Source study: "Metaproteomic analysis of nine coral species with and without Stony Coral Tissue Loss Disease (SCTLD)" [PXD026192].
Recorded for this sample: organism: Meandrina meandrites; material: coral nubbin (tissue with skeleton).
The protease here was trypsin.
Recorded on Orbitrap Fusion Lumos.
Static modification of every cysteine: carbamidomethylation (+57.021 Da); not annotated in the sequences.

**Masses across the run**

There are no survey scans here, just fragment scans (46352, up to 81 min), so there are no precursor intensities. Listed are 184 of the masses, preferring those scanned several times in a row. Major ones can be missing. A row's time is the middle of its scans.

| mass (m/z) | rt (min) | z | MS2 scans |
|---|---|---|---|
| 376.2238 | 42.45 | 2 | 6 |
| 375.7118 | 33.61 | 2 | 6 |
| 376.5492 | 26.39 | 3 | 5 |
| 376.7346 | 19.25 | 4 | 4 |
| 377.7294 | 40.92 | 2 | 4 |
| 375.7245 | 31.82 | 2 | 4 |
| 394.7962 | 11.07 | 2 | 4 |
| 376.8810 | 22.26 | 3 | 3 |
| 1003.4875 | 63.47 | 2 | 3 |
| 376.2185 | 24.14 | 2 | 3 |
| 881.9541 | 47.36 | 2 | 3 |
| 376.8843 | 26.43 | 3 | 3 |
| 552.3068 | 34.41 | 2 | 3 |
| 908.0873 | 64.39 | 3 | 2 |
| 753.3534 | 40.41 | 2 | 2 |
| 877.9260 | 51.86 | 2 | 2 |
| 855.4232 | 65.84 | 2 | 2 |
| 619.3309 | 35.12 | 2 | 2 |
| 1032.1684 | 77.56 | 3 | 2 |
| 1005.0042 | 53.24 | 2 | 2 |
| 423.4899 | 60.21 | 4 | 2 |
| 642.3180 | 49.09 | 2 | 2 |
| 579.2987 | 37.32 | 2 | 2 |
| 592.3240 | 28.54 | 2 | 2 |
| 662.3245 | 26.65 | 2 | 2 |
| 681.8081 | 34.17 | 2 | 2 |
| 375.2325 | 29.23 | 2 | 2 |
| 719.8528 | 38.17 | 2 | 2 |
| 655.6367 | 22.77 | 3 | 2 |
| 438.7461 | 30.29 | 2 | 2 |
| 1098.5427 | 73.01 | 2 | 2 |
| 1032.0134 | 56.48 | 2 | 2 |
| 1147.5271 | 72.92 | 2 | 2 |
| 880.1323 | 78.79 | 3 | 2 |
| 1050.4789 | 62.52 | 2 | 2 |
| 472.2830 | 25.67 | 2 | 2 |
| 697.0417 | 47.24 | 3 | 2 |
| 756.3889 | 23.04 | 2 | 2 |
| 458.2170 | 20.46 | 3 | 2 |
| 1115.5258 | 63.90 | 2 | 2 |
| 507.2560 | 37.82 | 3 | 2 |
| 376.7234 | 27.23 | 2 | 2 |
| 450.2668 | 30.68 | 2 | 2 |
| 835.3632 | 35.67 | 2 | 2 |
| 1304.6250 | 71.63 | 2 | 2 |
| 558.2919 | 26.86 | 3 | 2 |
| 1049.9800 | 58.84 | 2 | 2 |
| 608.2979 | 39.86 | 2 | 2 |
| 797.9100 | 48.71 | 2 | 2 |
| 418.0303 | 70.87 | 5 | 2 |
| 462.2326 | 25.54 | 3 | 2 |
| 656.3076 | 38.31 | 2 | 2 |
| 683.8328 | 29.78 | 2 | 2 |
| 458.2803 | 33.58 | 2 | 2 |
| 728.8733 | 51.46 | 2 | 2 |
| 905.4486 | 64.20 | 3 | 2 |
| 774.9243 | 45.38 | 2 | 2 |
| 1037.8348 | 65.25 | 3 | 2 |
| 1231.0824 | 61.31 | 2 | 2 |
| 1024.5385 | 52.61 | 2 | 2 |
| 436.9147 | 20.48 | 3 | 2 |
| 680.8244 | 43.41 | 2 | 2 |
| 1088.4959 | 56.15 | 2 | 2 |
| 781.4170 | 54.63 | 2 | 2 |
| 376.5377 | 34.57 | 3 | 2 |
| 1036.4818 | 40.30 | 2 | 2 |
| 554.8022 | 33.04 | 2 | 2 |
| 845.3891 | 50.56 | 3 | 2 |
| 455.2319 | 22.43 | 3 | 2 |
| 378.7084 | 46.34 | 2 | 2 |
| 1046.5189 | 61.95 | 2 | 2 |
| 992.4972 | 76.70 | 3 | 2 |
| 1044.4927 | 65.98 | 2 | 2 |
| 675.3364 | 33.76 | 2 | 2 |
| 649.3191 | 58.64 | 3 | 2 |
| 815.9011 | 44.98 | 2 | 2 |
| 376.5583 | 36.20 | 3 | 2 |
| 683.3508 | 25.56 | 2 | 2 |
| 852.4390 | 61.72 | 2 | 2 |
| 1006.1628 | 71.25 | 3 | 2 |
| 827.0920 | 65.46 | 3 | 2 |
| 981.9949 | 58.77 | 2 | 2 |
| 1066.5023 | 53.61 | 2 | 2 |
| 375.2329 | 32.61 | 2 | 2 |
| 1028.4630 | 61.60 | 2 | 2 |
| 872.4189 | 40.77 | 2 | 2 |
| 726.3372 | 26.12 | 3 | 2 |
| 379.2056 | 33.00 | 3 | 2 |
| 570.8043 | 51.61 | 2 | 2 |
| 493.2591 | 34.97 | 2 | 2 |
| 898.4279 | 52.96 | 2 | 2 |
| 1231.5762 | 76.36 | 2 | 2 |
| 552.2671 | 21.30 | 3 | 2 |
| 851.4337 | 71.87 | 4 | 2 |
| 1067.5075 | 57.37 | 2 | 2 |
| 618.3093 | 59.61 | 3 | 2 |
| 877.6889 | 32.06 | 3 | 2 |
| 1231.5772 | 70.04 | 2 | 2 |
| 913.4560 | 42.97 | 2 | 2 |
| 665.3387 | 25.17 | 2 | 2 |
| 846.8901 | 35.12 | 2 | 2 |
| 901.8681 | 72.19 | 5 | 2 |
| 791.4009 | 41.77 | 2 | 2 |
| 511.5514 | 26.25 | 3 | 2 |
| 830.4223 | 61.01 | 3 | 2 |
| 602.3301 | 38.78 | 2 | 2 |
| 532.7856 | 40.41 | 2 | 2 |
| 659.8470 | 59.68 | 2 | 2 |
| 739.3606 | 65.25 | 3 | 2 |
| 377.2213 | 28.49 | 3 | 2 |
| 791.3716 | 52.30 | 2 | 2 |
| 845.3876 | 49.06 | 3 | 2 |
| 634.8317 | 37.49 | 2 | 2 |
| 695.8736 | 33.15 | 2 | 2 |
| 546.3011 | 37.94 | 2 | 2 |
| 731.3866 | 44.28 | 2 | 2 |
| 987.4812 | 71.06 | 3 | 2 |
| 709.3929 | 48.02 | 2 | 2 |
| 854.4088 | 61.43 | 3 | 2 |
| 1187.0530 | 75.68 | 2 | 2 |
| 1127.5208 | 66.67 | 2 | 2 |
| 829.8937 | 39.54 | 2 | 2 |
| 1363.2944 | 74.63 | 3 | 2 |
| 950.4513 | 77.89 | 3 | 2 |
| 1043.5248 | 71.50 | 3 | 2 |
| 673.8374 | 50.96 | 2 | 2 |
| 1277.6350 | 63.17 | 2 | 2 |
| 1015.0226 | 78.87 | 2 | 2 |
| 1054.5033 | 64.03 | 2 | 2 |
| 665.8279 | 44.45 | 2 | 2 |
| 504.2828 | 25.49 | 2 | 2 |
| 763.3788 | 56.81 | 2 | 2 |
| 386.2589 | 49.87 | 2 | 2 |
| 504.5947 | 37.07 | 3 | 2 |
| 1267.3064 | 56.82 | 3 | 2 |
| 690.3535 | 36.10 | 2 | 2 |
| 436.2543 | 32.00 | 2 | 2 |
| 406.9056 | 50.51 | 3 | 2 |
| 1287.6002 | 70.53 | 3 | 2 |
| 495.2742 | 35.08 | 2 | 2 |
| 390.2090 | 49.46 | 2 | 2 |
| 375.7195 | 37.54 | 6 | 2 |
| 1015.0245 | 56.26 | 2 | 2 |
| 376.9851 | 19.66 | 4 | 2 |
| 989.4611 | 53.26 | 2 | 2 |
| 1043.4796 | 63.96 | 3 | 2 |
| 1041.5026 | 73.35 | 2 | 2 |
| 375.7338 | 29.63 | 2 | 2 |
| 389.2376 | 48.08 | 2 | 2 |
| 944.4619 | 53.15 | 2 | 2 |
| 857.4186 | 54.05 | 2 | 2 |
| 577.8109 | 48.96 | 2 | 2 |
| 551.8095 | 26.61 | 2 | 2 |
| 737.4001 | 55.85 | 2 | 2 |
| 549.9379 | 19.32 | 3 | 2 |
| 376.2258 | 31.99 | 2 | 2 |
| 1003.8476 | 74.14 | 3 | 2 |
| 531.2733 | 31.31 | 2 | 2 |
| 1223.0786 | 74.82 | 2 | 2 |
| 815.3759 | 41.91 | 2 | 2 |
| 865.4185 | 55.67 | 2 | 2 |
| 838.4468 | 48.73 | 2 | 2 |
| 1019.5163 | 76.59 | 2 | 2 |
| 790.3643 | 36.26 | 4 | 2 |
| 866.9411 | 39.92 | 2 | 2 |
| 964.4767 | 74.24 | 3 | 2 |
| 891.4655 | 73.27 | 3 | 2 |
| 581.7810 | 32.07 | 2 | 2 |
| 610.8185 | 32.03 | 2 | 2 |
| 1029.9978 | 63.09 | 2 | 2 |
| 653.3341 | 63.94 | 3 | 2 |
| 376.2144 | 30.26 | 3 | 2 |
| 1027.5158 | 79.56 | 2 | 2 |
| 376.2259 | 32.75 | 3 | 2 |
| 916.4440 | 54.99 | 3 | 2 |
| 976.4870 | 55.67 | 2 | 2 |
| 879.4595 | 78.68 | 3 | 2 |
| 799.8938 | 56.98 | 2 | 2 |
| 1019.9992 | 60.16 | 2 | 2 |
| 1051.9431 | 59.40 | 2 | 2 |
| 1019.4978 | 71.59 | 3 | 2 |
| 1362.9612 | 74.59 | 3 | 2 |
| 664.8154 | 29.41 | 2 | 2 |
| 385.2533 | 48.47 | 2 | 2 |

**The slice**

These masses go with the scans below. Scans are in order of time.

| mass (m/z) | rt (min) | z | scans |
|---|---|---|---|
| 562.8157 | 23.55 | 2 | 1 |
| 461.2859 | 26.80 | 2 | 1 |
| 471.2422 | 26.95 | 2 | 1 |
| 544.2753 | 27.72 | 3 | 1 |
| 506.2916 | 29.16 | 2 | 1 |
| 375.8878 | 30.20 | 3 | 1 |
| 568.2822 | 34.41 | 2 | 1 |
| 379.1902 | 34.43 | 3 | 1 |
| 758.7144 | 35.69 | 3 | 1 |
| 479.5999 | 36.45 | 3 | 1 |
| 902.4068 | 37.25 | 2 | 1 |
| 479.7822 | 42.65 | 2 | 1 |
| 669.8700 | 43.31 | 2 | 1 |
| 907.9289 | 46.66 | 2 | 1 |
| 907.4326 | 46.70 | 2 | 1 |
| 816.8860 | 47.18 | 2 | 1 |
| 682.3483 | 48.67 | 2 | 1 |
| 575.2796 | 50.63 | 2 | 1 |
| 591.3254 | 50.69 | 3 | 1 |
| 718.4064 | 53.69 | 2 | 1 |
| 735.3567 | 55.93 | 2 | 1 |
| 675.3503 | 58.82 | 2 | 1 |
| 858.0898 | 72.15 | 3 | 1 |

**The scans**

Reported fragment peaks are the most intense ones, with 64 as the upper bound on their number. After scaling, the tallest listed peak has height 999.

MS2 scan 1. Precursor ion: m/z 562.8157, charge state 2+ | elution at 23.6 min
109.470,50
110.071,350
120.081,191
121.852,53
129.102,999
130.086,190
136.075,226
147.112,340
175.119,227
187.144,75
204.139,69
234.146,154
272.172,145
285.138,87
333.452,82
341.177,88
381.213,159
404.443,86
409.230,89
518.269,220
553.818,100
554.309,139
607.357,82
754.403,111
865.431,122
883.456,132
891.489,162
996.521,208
Shortlist:
1. KLEHVHFSK - near certain, 99%
Ion assignments: immonium H 110.071 | immonium F 120.081 | y1-18 129.102 | y1-17 130.086 | y1 147.112 | y2 234.146 | y3 381.213 | y4 518.269 | parent-18^2+ 553.818 | parent-17^2+ 554.309 | b5 607.357 | y6 754.403 | y7-18 865.431 | y7 883.456 | b7 891.489 | y8 996.521

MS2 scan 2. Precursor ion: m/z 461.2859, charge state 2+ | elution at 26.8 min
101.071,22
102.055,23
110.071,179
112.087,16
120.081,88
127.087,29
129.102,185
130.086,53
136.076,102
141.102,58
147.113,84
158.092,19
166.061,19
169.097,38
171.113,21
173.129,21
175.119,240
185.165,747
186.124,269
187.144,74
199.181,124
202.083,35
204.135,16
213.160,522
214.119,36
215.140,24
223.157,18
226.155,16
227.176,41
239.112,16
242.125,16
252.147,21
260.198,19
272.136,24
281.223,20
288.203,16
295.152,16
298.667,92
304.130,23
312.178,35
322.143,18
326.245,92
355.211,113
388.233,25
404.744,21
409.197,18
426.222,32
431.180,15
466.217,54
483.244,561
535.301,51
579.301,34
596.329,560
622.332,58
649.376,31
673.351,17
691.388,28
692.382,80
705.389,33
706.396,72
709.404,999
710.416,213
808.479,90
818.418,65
Shortlist:
1. LVLLGNHR - near certain, 99%
Ion assignments: immonium H 110.071 | immonium R-17 112.087 | y1-17 158.092 | internal LG 171.113 | y1 175.119 | a2 185.165 | internal LL-28 199.181 | b2 213.160 | internal LL 227.176 | y4^2+ 242.125 | y2-17 295.152 | y5^2+ 298.667 | y2 312.178 | b3 326.245 | y6^2+ 355.211 | y7^2+ 404.744 | y3-17 409.197 | y3 426.222 | y4-17 466.217 | y4 483.244 | y5-17 579.301 | y5 596.329 | y6-17 692.382 | y7 808.479

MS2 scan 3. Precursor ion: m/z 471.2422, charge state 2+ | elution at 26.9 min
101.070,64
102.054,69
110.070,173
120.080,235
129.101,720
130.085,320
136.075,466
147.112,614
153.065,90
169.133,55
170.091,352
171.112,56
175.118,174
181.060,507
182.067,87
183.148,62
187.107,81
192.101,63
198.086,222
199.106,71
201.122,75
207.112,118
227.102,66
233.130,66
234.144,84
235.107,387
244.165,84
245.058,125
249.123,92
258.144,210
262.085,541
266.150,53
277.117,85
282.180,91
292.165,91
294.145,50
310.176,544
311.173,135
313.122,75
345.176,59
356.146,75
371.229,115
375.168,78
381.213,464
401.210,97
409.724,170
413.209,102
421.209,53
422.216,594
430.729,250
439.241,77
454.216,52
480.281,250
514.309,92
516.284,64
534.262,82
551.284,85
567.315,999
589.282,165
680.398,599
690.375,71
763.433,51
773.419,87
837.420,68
Shortlist:
1. NM[+15.9949]LSVAYK - near certain, 99%
Ion assignments: y1-18 129.101 | y1-17 130.085 | immonium Y 136.075 | y1 147.112 | internal VA 171.112 | internal SV 187.107 | b2-64 198.086 | internal LS 201.122 | internal AY-28 207.112 | internal AY 235.107 | b2-17 245.058 | internal SVA 258.144 | b2 262.085 | y2-18 292.165 | y2 310.176 | b3-64 311.173 | internal LSVA 371.229 | b3 375.168 | y3 381.213 | internal SVAY 421.209 | parent-64^2+ 439.241 | y4 480.281 | y5 567.315 | y6 680.398 | y7-64 763.433

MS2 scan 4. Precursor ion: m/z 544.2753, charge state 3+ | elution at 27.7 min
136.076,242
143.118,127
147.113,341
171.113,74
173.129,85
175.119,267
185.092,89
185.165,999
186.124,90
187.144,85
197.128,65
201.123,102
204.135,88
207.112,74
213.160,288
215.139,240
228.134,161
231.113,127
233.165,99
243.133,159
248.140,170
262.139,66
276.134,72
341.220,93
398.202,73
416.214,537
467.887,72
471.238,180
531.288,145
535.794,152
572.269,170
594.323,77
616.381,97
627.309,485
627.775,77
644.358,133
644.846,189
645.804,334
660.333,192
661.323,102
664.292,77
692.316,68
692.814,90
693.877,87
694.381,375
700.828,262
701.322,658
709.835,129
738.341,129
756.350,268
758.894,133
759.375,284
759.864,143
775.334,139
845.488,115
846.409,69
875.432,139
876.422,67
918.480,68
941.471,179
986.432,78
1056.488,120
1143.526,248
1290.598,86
Shortlist:
1. IVQFSDGKEPNPGDK - near certain, 99%
Ion assignments: y1 147.113 | a2 185.165 | internal GK 186.124 | b2 213.160 | internal VQ 228.134 | internal QF-28 248.140 | y2 262.139 | internal QF 276.134 | b3 341.220 | y4-18 398.202 | y4 416.214 | y9^2+ 471.238 | y11^2+ 572.269 | y6 627.309 | y12^2+ 645.804 | y13-18^2+ 700.828 | y13-17^2+ 701.322 | y13^2+ 709.835 | y7-18 738.341 | y7 756.350 | y14^2+ 759.375 | y9 941.471 | y10 1056.488 | y11 1143.526 | y12 1290.598

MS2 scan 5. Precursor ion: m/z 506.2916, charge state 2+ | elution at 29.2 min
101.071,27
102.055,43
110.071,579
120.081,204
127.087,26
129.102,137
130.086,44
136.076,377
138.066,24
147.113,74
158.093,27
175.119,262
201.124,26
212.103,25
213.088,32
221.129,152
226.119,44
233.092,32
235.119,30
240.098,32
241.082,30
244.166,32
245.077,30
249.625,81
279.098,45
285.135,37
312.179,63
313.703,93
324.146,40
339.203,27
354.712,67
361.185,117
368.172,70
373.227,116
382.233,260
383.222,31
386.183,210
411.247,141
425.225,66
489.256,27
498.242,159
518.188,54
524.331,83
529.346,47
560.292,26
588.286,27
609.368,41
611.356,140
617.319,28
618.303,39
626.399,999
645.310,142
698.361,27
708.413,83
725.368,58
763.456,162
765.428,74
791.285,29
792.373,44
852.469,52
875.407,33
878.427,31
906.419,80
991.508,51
Shortlist:
1. TFHPQILR - very likely, 95%
Ion assignments: immonium Q 101.071 | immonium H 110.071 | immonium F 120.081 | y1-17 158.093 | y1 175.119 | a2 221.129 | internal PQ 226.119 | internal HP 235.119 | internal FH 285.135 | y5^2+ 313.703 | internal PQI 339.203 | b3-18 368.172 | y6^2+ 382.233 | b3 386.183 | y4 529.346 | y5-17 609.368 | y5 626.399 | y6 763.456
Apparently also in the isolation window: QEYDESGPSIVHR/3 at m/z 506.24, with y2 312.179 | y3 411.247 | y4 524.331 | y6 708.413 | y8 852.469

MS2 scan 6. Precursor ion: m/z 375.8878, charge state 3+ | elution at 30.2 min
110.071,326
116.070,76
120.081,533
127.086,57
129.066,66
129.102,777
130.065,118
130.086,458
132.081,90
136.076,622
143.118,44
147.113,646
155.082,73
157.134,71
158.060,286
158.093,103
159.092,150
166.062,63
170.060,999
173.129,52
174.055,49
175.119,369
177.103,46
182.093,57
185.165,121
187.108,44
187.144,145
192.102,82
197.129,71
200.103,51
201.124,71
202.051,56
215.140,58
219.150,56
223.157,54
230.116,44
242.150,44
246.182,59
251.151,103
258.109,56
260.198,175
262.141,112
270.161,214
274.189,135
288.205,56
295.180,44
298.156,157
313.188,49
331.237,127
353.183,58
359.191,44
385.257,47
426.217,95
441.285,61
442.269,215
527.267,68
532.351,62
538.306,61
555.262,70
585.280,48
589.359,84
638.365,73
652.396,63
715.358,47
Shortlist: no reliable match

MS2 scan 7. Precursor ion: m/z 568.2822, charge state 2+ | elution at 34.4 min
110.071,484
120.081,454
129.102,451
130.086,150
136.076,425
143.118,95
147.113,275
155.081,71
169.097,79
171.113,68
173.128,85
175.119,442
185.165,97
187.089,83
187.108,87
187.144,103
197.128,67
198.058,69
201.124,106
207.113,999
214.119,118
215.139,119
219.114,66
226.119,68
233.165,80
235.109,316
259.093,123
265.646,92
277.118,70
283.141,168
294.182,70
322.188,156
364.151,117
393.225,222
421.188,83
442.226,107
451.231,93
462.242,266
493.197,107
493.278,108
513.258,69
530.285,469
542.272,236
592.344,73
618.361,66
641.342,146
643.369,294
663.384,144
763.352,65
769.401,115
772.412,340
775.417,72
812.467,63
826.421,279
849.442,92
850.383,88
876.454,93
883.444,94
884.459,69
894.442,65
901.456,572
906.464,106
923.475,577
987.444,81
Shortlist:
1. SFEEIHAFR - near certain, 99%
Ion assignments: immonium H 110.071 | immonium F 120.081 | y1 175.119 | a2 207.113 | internal AF 219.114 | b2 235.109 | internal EE 259.093 | y4^2+ 265.646 | internal FE 277.118 | y2 322.188 | b3 364.151 | y3 393.225 | y7-18^2+ 442.226 | y7^2+ 451.231 | b4 493.197 | y4-17 513.258 | y4 530.285 | y5 643.369 | y6 772.412 | y7-18 883.444 | y7 901.456

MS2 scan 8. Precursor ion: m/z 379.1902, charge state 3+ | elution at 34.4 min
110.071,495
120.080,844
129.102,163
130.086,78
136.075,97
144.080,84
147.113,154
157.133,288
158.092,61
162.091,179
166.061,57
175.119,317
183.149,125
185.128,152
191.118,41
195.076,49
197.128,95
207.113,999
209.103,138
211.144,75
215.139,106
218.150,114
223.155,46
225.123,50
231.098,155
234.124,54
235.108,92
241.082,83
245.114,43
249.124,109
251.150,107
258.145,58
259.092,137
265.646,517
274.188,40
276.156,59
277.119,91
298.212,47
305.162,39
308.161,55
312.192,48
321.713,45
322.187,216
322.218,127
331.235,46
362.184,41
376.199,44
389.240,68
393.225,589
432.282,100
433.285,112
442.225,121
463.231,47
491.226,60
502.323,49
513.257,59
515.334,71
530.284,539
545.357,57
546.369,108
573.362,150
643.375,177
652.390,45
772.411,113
Same neutral mass as scan 7, at another charge and at about the same time. Shared peaks include scan 7's b2, y1, y2, y3, y4, y4^2+ and y6.
Shortlist:
1. SFEEIHAFR - near certain, 99%
Ion assignments: immonium H 110.071 | immonium F 120.080 | y1-17 158.092 | y1 175.119 | a2 207.113 | internal HA 209.103 | internal IH-28 223.155 | internal EE-28 231.098 | b2 235.108 | internal EE-18 241.082 | internal FE-28 249.124 | internal IH 251.150 | internal EE 259.092 | y4^2+ 265.646 | internal FE 277.119 | y2-17 305.162 | y2 322.187 | y3-17 376.199 | y3 393.225 | y7-18^2+ 442.225 | y4-17 513.257 | y4 530.284 | y6 772.411

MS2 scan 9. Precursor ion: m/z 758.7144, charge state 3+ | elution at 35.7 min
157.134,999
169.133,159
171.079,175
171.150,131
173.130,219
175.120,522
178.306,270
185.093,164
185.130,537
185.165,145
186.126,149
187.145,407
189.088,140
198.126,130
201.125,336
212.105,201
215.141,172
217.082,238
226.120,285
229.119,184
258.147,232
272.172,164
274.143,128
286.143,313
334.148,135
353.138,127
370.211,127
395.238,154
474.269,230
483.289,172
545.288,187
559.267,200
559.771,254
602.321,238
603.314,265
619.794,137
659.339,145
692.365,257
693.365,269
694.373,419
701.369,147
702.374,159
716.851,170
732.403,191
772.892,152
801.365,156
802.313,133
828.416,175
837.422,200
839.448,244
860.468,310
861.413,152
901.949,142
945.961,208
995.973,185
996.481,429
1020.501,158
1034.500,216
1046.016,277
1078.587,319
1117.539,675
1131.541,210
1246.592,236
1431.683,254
Shortlist:
1. AIVTSEEIGKDYEHVEAQQK - near certain, 99%
Ion assignments: a2 157.134 | b2 185.130 | y2-17 258.147 | y4 474.269 | y5 603.314 | y6 702.374 | y13^2+ 772.892 | y14-18^2+ 828.416 | y14^2+ 837.422 | y7 839.448 | y15^2+ 901.949 | y17^2+ 995.973 | y17^2+ iso1 996.481 | y9 1131.541 | y10 1246.592 | y12 1431.683

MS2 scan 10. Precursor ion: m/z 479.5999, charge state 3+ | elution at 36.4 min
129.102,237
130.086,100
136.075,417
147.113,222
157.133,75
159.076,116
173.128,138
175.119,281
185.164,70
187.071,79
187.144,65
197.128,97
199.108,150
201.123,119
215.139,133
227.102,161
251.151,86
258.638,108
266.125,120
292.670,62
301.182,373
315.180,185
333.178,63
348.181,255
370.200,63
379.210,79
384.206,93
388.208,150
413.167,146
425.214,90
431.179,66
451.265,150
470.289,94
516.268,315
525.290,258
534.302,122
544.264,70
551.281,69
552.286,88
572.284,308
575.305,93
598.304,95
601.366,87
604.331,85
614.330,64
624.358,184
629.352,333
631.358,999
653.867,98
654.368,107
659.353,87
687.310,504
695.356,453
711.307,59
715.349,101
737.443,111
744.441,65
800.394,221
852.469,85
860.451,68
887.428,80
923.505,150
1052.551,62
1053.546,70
Shortlist:
1. LHHQLQPMYIR picked at isotope +1 - very likely, 90%
Ion assignments: immonium Y 136.075 | y1 175.119 | b2 251.151 | b4^2+ 258.638 | b5^2+ 315.180 | b3-18 370.200 | b6^2+ 379.210 | b3 388.208 | y3 451.265 | b4 516.268 | b5 629.352

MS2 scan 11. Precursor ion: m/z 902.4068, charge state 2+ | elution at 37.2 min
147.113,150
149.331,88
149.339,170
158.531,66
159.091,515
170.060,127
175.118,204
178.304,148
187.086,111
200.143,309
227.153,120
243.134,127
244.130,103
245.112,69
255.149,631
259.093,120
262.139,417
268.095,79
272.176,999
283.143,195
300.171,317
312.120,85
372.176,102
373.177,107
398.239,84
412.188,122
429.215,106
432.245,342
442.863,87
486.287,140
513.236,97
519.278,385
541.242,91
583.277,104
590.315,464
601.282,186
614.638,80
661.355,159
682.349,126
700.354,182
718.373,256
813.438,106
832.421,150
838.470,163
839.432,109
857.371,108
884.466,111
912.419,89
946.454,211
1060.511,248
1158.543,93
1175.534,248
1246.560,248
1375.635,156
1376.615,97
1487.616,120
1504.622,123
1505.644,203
Shortlist:
1. WLEEADNNNGAASGIDK - very likely, 90%
Ion assignments: y1 147.113 | immonium W 159.091 | internal LE 243.134 | y2-18 244.130 | y2-17 245.112 | internal EE 259.093 | y2 262.139 | a2 272.176 | b2 300.171 | internal LEE 372.176 | b3 429.215 | y4 432.245 | y5 519.278 | y6 590.315 | y7 661.355 | y8-18 700.354 | y8 718.373 | y9 832.421 | y10 946.454 | y11 1060.511 | y12 1175.534 | y13 1246.560 | y14 1375.635 | y15-17 1487.616 | y15 1504.622

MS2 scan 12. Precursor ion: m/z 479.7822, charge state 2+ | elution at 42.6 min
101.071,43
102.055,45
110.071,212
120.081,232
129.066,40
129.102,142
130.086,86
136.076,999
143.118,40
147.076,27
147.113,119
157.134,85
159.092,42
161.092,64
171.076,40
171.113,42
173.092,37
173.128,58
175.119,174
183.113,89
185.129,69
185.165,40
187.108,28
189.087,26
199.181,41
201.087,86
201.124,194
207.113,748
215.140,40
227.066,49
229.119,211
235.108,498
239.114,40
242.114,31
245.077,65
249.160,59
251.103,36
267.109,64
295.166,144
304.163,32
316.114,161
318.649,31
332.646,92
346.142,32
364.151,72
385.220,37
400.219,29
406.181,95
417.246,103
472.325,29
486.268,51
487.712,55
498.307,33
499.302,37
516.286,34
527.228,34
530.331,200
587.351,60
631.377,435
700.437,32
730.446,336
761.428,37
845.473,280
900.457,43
Shortlist:
1. LDVTLIER - near certain, 99%
Ion assignments: immonium E 102.055 | y1 175.119 | a2 201.124 | b2 229.119 | y2 304.163 | y3-17 400.219 | y3 417.246 | y4 530.331 | y5 631.377 | y6 730.446 | y7 845.473

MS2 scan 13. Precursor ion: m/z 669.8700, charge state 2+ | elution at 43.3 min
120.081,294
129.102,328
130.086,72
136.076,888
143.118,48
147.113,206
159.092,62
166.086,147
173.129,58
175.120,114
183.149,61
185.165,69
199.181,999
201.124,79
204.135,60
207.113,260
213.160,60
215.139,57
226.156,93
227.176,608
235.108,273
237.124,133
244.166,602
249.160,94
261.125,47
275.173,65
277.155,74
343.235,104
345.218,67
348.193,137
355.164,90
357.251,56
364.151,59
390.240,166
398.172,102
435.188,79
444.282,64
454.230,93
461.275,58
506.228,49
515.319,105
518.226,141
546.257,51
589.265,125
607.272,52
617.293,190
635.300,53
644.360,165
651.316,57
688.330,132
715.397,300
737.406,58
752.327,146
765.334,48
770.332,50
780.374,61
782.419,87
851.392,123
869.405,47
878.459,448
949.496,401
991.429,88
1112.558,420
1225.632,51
Shortlist:
1. LLYAYAEATVPK - near certain, 99%
Ion assignments: y1-18 129.102 | y1-17 130.086 | immonium Y 136.076 | y1 147.113 | internal TV-28 173.129 | a2 199.181 | internal TV 201.124 | internal YA-28 207.113 | y2-18 226.156 | b2 227.176 | internal YA 235.108 | y2 244.166 | internal LY-28 249.160 | internal LY 277.155 | y3 343.235 | internal LYA 348.193 | internal YAE 364.151 | b3 390.240 | internal YAY 398.172 | internal AYAE 435.188 | y4 444.282 | b4 461.275 | y5 515.319 | y6 644.360 | y7 715.397 | y8 878.459 | y9 949.496 | y10 1112.558 | y11 1225.632

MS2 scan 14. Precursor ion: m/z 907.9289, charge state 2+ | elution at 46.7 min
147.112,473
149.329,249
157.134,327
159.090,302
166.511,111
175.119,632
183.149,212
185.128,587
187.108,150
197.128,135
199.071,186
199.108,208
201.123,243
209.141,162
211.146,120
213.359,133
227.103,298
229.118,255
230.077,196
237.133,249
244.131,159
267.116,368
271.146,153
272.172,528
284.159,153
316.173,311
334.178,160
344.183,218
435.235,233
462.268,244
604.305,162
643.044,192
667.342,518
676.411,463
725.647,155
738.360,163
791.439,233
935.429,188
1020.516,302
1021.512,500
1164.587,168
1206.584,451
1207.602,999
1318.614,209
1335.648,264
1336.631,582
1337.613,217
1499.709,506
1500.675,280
Shortlist:
1. LAMYEWNDDKLYPR picked at isotope +1 - toss-up, 60%
Ion assignments: a2 157.134 | immonium W 159.090 | y1 175.119 | b2 185.128 | y2 272.172 | b3 316.173 | y3 435.235 | y5 676.411 | y6 791.439 | y8 1020.516 | y8 iso1 1021.512 | y9 1206.584 | y10-17 1318.614 | y10 1335.648

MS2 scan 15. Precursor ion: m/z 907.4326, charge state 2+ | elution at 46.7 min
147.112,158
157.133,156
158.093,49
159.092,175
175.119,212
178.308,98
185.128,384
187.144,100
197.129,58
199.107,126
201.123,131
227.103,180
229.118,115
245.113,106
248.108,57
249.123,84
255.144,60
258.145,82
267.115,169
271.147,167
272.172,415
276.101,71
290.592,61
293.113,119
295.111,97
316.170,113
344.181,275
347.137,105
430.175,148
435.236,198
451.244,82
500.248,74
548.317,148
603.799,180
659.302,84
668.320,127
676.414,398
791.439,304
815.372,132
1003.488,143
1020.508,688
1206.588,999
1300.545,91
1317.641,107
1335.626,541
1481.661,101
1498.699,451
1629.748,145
Shortlist:
1. LAMYEWNDDKLYPR - near certain, 99%
Ion assignments: a2 157.133 | y1-17 158.093 | immonium W 159.092 | y1 175.119 | b2 185.128 | y2-17 255.144 | internal MY-28 267.115 | y2 272.172 | internal YE 293.113 | internal MY 295.111 | b3 316.170 | internal EWN 430.175 | y3 435.236 | y4 548.317 | y9^2+ 603.799 | y10^2+ 668.320 | y5 676.414 | y6 791.439 | y12^2+ 815.372 | y8-17 1003.488 | y8 1020.508 | y9 1206.588 | y10 1335.626 | y11-17 1481.661 | y11 1498.699 | y12 1629.748

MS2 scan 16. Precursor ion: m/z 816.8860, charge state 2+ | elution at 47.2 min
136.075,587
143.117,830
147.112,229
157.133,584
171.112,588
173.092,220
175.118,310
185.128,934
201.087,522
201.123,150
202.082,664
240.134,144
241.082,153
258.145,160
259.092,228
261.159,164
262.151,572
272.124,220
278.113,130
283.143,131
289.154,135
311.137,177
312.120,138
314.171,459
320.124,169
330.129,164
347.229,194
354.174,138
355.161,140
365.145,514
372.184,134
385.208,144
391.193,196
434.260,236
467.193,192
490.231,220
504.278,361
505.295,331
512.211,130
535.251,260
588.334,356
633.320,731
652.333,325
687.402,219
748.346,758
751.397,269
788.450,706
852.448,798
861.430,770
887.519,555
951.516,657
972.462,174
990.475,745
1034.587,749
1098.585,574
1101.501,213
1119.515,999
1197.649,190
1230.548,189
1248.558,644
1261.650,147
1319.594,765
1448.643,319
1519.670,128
Shortlist:
1. LAEAEEELDELESR - near certain, 99%
Ion assignments: a2 157.133 | internal AE-28 173.092 | y1 175.118 | b2 185.128 | internal AE 201.087 | internal EE-18 241.082 | internal EE 259.092 | y2 262.151 | internal AEA 272.124 | internal EAE-18 312.120 | b3 314.171 | internal EAE 330.129 | b4 385.208 | y3 391.193 | y4 504.278 | y5 633.320 | y6 748.346 | y7 861.430 | y8-18 972.462 | y8 990.475 | y9-18 1101.501 | y9 1119.515 | y10-18 1230.548 | y10 1248.558 | y11 1319.594 | y12 1448.643 | y13 1519.670

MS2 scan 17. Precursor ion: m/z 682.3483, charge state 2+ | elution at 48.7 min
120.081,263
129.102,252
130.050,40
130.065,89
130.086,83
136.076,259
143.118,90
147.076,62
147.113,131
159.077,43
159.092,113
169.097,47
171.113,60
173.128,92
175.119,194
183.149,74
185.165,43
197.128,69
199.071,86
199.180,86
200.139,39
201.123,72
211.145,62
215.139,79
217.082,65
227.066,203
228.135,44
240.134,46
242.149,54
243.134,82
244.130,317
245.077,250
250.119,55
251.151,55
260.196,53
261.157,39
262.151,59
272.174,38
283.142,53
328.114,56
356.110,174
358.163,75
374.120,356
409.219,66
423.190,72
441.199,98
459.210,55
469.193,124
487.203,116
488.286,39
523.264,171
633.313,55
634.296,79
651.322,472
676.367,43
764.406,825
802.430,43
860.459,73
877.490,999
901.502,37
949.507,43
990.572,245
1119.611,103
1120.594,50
Shortlist:
1. EDEILLQNFSR - near certain, 99%
Ion assignments: immonium F 120.081 | y1 175.119 | internal EI-28 215.139 | a2 217.082 | b2-18 227.066 | internal LQ 242.149 | internal EI 243.134 | b2 245.077 | y2 262.151 | b3-18 356.110 | internal DEI 358.163 | b3 374.120 | y3 409.219 | a4 459.210 | b4-18 469.193 | b4 487.203 | y4 523.264 | y5-18 633.313 | y5-17 634.296 | y5 651.322 | y6 764.406 | y7-17 860.459 | y7 877.490 | y8 990.572 | y9 1119.611

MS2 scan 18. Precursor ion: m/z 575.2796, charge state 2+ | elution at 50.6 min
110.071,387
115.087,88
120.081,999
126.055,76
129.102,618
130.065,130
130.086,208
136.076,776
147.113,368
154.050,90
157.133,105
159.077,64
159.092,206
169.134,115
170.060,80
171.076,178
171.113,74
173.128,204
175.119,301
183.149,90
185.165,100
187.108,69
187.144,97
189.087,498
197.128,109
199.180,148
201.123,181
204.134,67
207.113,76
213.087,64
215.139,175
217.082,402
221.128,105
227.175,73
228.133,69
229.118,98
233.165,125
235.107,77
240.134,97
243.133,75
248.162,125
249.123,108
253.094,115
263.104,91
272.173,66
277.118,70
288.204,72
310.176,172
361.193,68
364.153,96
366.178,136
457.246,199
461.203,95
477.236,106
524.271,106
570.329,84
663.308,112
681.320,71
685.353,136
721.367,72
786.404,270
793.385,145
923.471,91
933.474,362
Shortlist: unknown

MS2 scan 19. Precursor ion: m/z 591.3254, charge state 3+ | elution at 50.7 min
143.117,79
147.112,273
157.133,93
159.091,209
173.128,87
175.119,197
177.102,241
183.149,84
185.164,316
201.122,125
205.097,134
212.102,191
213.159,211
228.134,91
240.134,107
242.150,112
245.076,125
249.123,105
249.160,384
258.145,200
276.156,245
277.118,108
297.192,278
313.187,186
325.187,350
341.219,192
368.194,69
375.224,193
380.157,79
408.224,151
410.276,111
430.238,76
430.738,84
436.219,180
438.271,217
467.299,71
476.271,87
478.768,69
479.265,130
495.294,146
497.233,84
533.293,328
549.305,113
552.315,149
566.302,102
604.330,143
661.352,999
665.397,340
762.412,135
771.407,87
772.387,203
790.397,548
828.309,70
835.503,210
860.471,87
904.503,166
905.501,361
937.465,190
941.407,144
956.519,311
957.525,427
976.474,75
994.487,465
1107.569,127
Shortlist:
1. LVQPGGILGFEGAGTVEK - near certain, 99%
Ion assignments: y1 147.112 | internal TV-28 173.128 | internal GF-28 177.102 | a2 185.164 | internal TV 201.122 | internal GF 205.097 | internal PGG 212.102 | b2 213.159 | internal VQ 228.134 | internal FE-28 249.123 | y2-18 258.145 | y2 276.156 | internal FE 277.118 | internal VQP 325.187 | b3 341.219 | y3 375.224 | a4 410.276 | b4 438.271 | a5 467.299 | y4 476.271 | b5 495.294 | y5 533.293 | b6 552.315 | y6 604.330 | y7 661.352 | b7 665.397 | y16-18^2+ 771.407 | y8-18 772.387 | y8 790.397 | b9 835.503 | y9 937.465 | y10-18 976.474 | y10 994.487 | y11 1107.569

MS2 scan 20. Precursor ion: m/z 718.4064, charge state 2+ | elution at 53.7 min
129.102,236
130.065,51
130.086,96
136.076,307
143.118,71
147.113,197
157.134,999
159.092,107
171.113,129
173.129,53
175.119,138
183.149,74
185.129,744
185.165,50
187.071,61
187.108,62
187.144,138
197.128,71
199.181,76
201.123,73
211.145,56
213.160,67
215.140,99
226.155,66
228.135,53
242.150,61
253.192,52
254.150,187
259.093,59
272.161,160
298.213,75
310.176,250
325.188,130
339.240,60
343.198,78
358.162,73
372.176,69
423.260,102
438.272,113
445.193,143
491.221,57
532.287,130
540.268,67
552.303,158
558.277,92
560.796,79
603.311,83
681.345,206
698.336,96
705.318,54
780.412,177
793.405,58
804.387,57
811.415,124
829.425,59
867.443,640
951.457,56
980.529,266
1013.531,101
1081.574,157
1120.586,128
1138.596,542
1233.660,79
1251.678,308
Shortlist:
1. AILGTLSVEEIYK - near certain, 99%
Ion assignments: y1-18 129.102 | y1-17 130.086 | immonium Y 136.076 | internal LG-28 143.118 | y1 147.113 | a2 157.134 | internal LG 171.113 | internal LS-28 173.129 | b2 185.129 | internal SV 187.108 | internal TL-28 187.144 | internal TL-18 197.128 | internal LS 201.123 | internal TL 215.140 | internal LGT-18 254.150 | internal EE 259.093 | internal LGT 272.161 | b3 298.213 | y2 310.176 | internal VEE 358.162 | internal EEI 372.176 | y3 423.260 | b5-18 438.272 | internal SVEE 445.193 | y9-18^2+ 532.287 | y4 552.303 | y10-18^2+ 560.796 | y5 681.345 | y6 780.412 | y7 867.443 | y8 980.529 | y9 1081.574 | y10-18 1120.586 | y10 1138.596 | y11-18 1233.660 | y11 1251.678

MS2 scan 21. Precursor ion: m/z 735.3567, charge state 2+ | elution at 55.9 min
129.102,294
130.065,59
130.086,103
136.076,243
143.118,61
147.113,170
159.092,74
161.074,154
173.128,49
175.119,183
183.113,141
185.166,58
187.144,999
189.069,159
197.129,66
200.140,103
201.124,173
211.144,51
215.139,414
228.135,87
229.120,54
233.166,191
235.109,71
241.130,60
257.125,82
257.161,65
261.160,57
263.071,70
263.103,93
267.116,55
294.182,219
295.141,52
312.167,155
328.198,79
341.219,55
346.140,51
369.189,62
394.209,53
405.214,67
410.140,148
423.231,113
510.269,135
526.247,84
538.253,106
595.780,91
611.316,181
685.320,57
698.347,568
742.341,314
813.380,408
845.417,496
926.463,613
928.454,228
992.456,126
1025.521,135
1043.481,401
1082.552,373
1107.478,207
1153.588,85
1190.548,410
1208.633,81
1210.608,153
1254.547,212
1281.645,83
Shortlist:
1. GMAGAGVLAGFDEFK - near certain, 99%
Ion assignments: y1-18 129.102 | y1-17 130.086 | y1 147.113 | a2 161.074 | b2 189.069 | internal AGV 228.135 | internal AGAG 257.125 | y2 294.182 | internal AGVL 341.219 | y3-18 405.214 | b7-18 526.247 | y4 538.253 | y5 685.320 | y6 742.341 | y7 813.380 | y8 926.463 | y9 1025.521 | y10 1082.552 | y11 1153.588 | y12 1210.608 | y13 1281.645

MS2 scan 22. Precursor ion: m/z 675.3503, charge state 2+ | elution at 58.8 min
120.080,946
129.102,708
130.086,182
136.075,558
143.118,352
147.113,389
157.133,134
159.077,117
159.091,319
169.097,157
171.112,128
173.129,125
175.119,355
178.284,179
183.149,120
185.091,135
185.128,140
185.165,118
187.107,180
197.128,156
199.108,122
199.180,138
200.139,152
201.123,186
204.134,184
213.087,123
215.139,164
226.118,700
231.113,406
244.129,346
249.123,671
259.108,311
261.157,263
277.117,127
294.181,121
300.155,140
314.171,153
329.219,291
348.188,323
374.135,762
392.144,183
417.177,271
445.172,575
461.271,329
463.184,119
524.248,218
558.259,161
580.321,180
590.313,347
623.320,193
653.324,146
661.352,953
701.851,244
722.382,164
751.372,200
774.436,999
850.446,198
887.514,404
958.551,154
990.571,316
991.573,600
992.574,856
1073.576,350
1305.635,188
Shortlist:
1. EFDALLAELSNK - near certain, 99%
Ion assignments: immonium F 120.080 | y1-18 129.102 | y1-17 130.086 | y1 147.113 | internal AL-28 157.133 | internal LS-28 173.129 | internal AL 185.128 | internal LS 201.123 | y2-17 244.129 | a2 249.123 | b2-18 259.108 | y2 261.157 | b2 277.117 | internal DAL 300.155 | internal LAE 314.171 | y3 348.188 | b3-18 374.135 | b3 392.144 | b4-18 445.172 | y4 461.271 | b4 463.184 | b5-18 558.259 | y5 590.313 | y6 661.352 | y7 774.436 | y8 887.514 | y9 958.551 | y10 1073.576

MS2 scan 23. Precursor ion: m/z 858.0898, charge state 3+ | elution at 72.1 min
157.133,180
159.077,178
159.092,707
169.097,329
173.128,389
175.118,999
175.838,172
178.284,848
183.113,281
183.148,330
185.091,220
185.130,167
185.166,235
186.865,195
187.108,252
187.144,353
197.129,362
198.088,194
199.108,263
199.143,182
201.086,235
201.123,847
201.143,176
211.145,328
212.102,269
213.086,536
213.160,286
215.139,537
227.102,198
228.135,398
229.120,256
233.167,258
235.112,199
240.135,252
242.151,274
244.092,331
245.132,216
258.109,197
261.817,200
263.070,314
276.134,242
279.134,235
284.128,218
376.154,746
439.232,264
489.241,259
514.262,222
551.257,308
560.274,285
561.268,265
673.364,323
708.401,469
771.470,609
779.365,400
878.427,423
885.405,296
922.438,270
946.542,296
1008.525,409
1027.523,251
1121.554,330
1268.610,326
Shortlist:
1. M[+15.9949]DLIAIPDFAAGAMENWGLVTYR picked at isotope +2 - very likely, 90%
Ion assignments: immonium W 159.092 | y1 175.118 | b2 263.070 | b3 376.154 | y3 439.232 | b4 489.241 | b5 560.274 | b6 673.364 | y6 708.401 | y8 1008.525 | y10 1268.610

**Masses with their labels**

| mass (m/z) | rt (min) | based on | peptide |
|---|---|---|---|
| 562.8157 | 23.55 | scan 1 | KLEHVHFSK |
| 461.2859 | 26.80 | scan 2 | LVLLGNHR |
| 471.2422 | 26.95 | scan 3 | NM[+15.9949]LSVAYK |
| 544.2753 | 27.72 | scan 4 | IVQFSDGKEPNPGDK |
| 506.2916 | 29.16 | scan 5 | TFHPQILR |
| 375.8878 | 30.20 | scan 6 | no label |
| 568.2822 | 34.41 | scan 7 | SFEEIHAFR |
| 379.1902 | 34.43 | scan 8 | SFEEIHAFR |
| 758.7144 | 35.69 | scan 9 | AIVTSEEIGKDYEHVEAQQK |
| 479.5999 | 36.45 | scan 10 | LHHQLQPMYIR picked at isotope +1 |
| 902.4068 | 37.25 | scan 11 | WLEEADNNNGAASGIDK |
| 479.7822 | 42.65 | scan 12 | LDVTLIER |
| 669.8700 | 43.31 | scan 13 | LLYAYAEATVPK |
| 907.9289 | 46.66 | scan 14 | LAMYEWNDDKLYPR picked at isotope +1 (uncertain) |
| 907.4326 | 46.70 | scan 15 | LAMYEWNDDKLYPR |
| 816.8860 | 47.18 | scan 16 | LAEAEEELDELESR |
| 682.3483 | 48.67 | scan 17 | EDEILLQNFSR |
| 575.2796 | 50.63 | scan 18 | no label |
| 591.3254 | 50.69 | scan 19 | LVQPGGILGFEGAGTVEK |
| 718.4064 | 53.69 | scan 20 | AILGTLSVEEIYK |
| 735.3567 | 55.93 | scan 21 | GMAGAGVLAGFDEFK |
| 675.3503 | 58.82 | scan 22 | EFDALLAELSNK |
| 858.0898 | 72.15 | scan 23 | M[+15.9949]DLIAIPDFAAGAMENWGLVTYR picked at isotope +2 |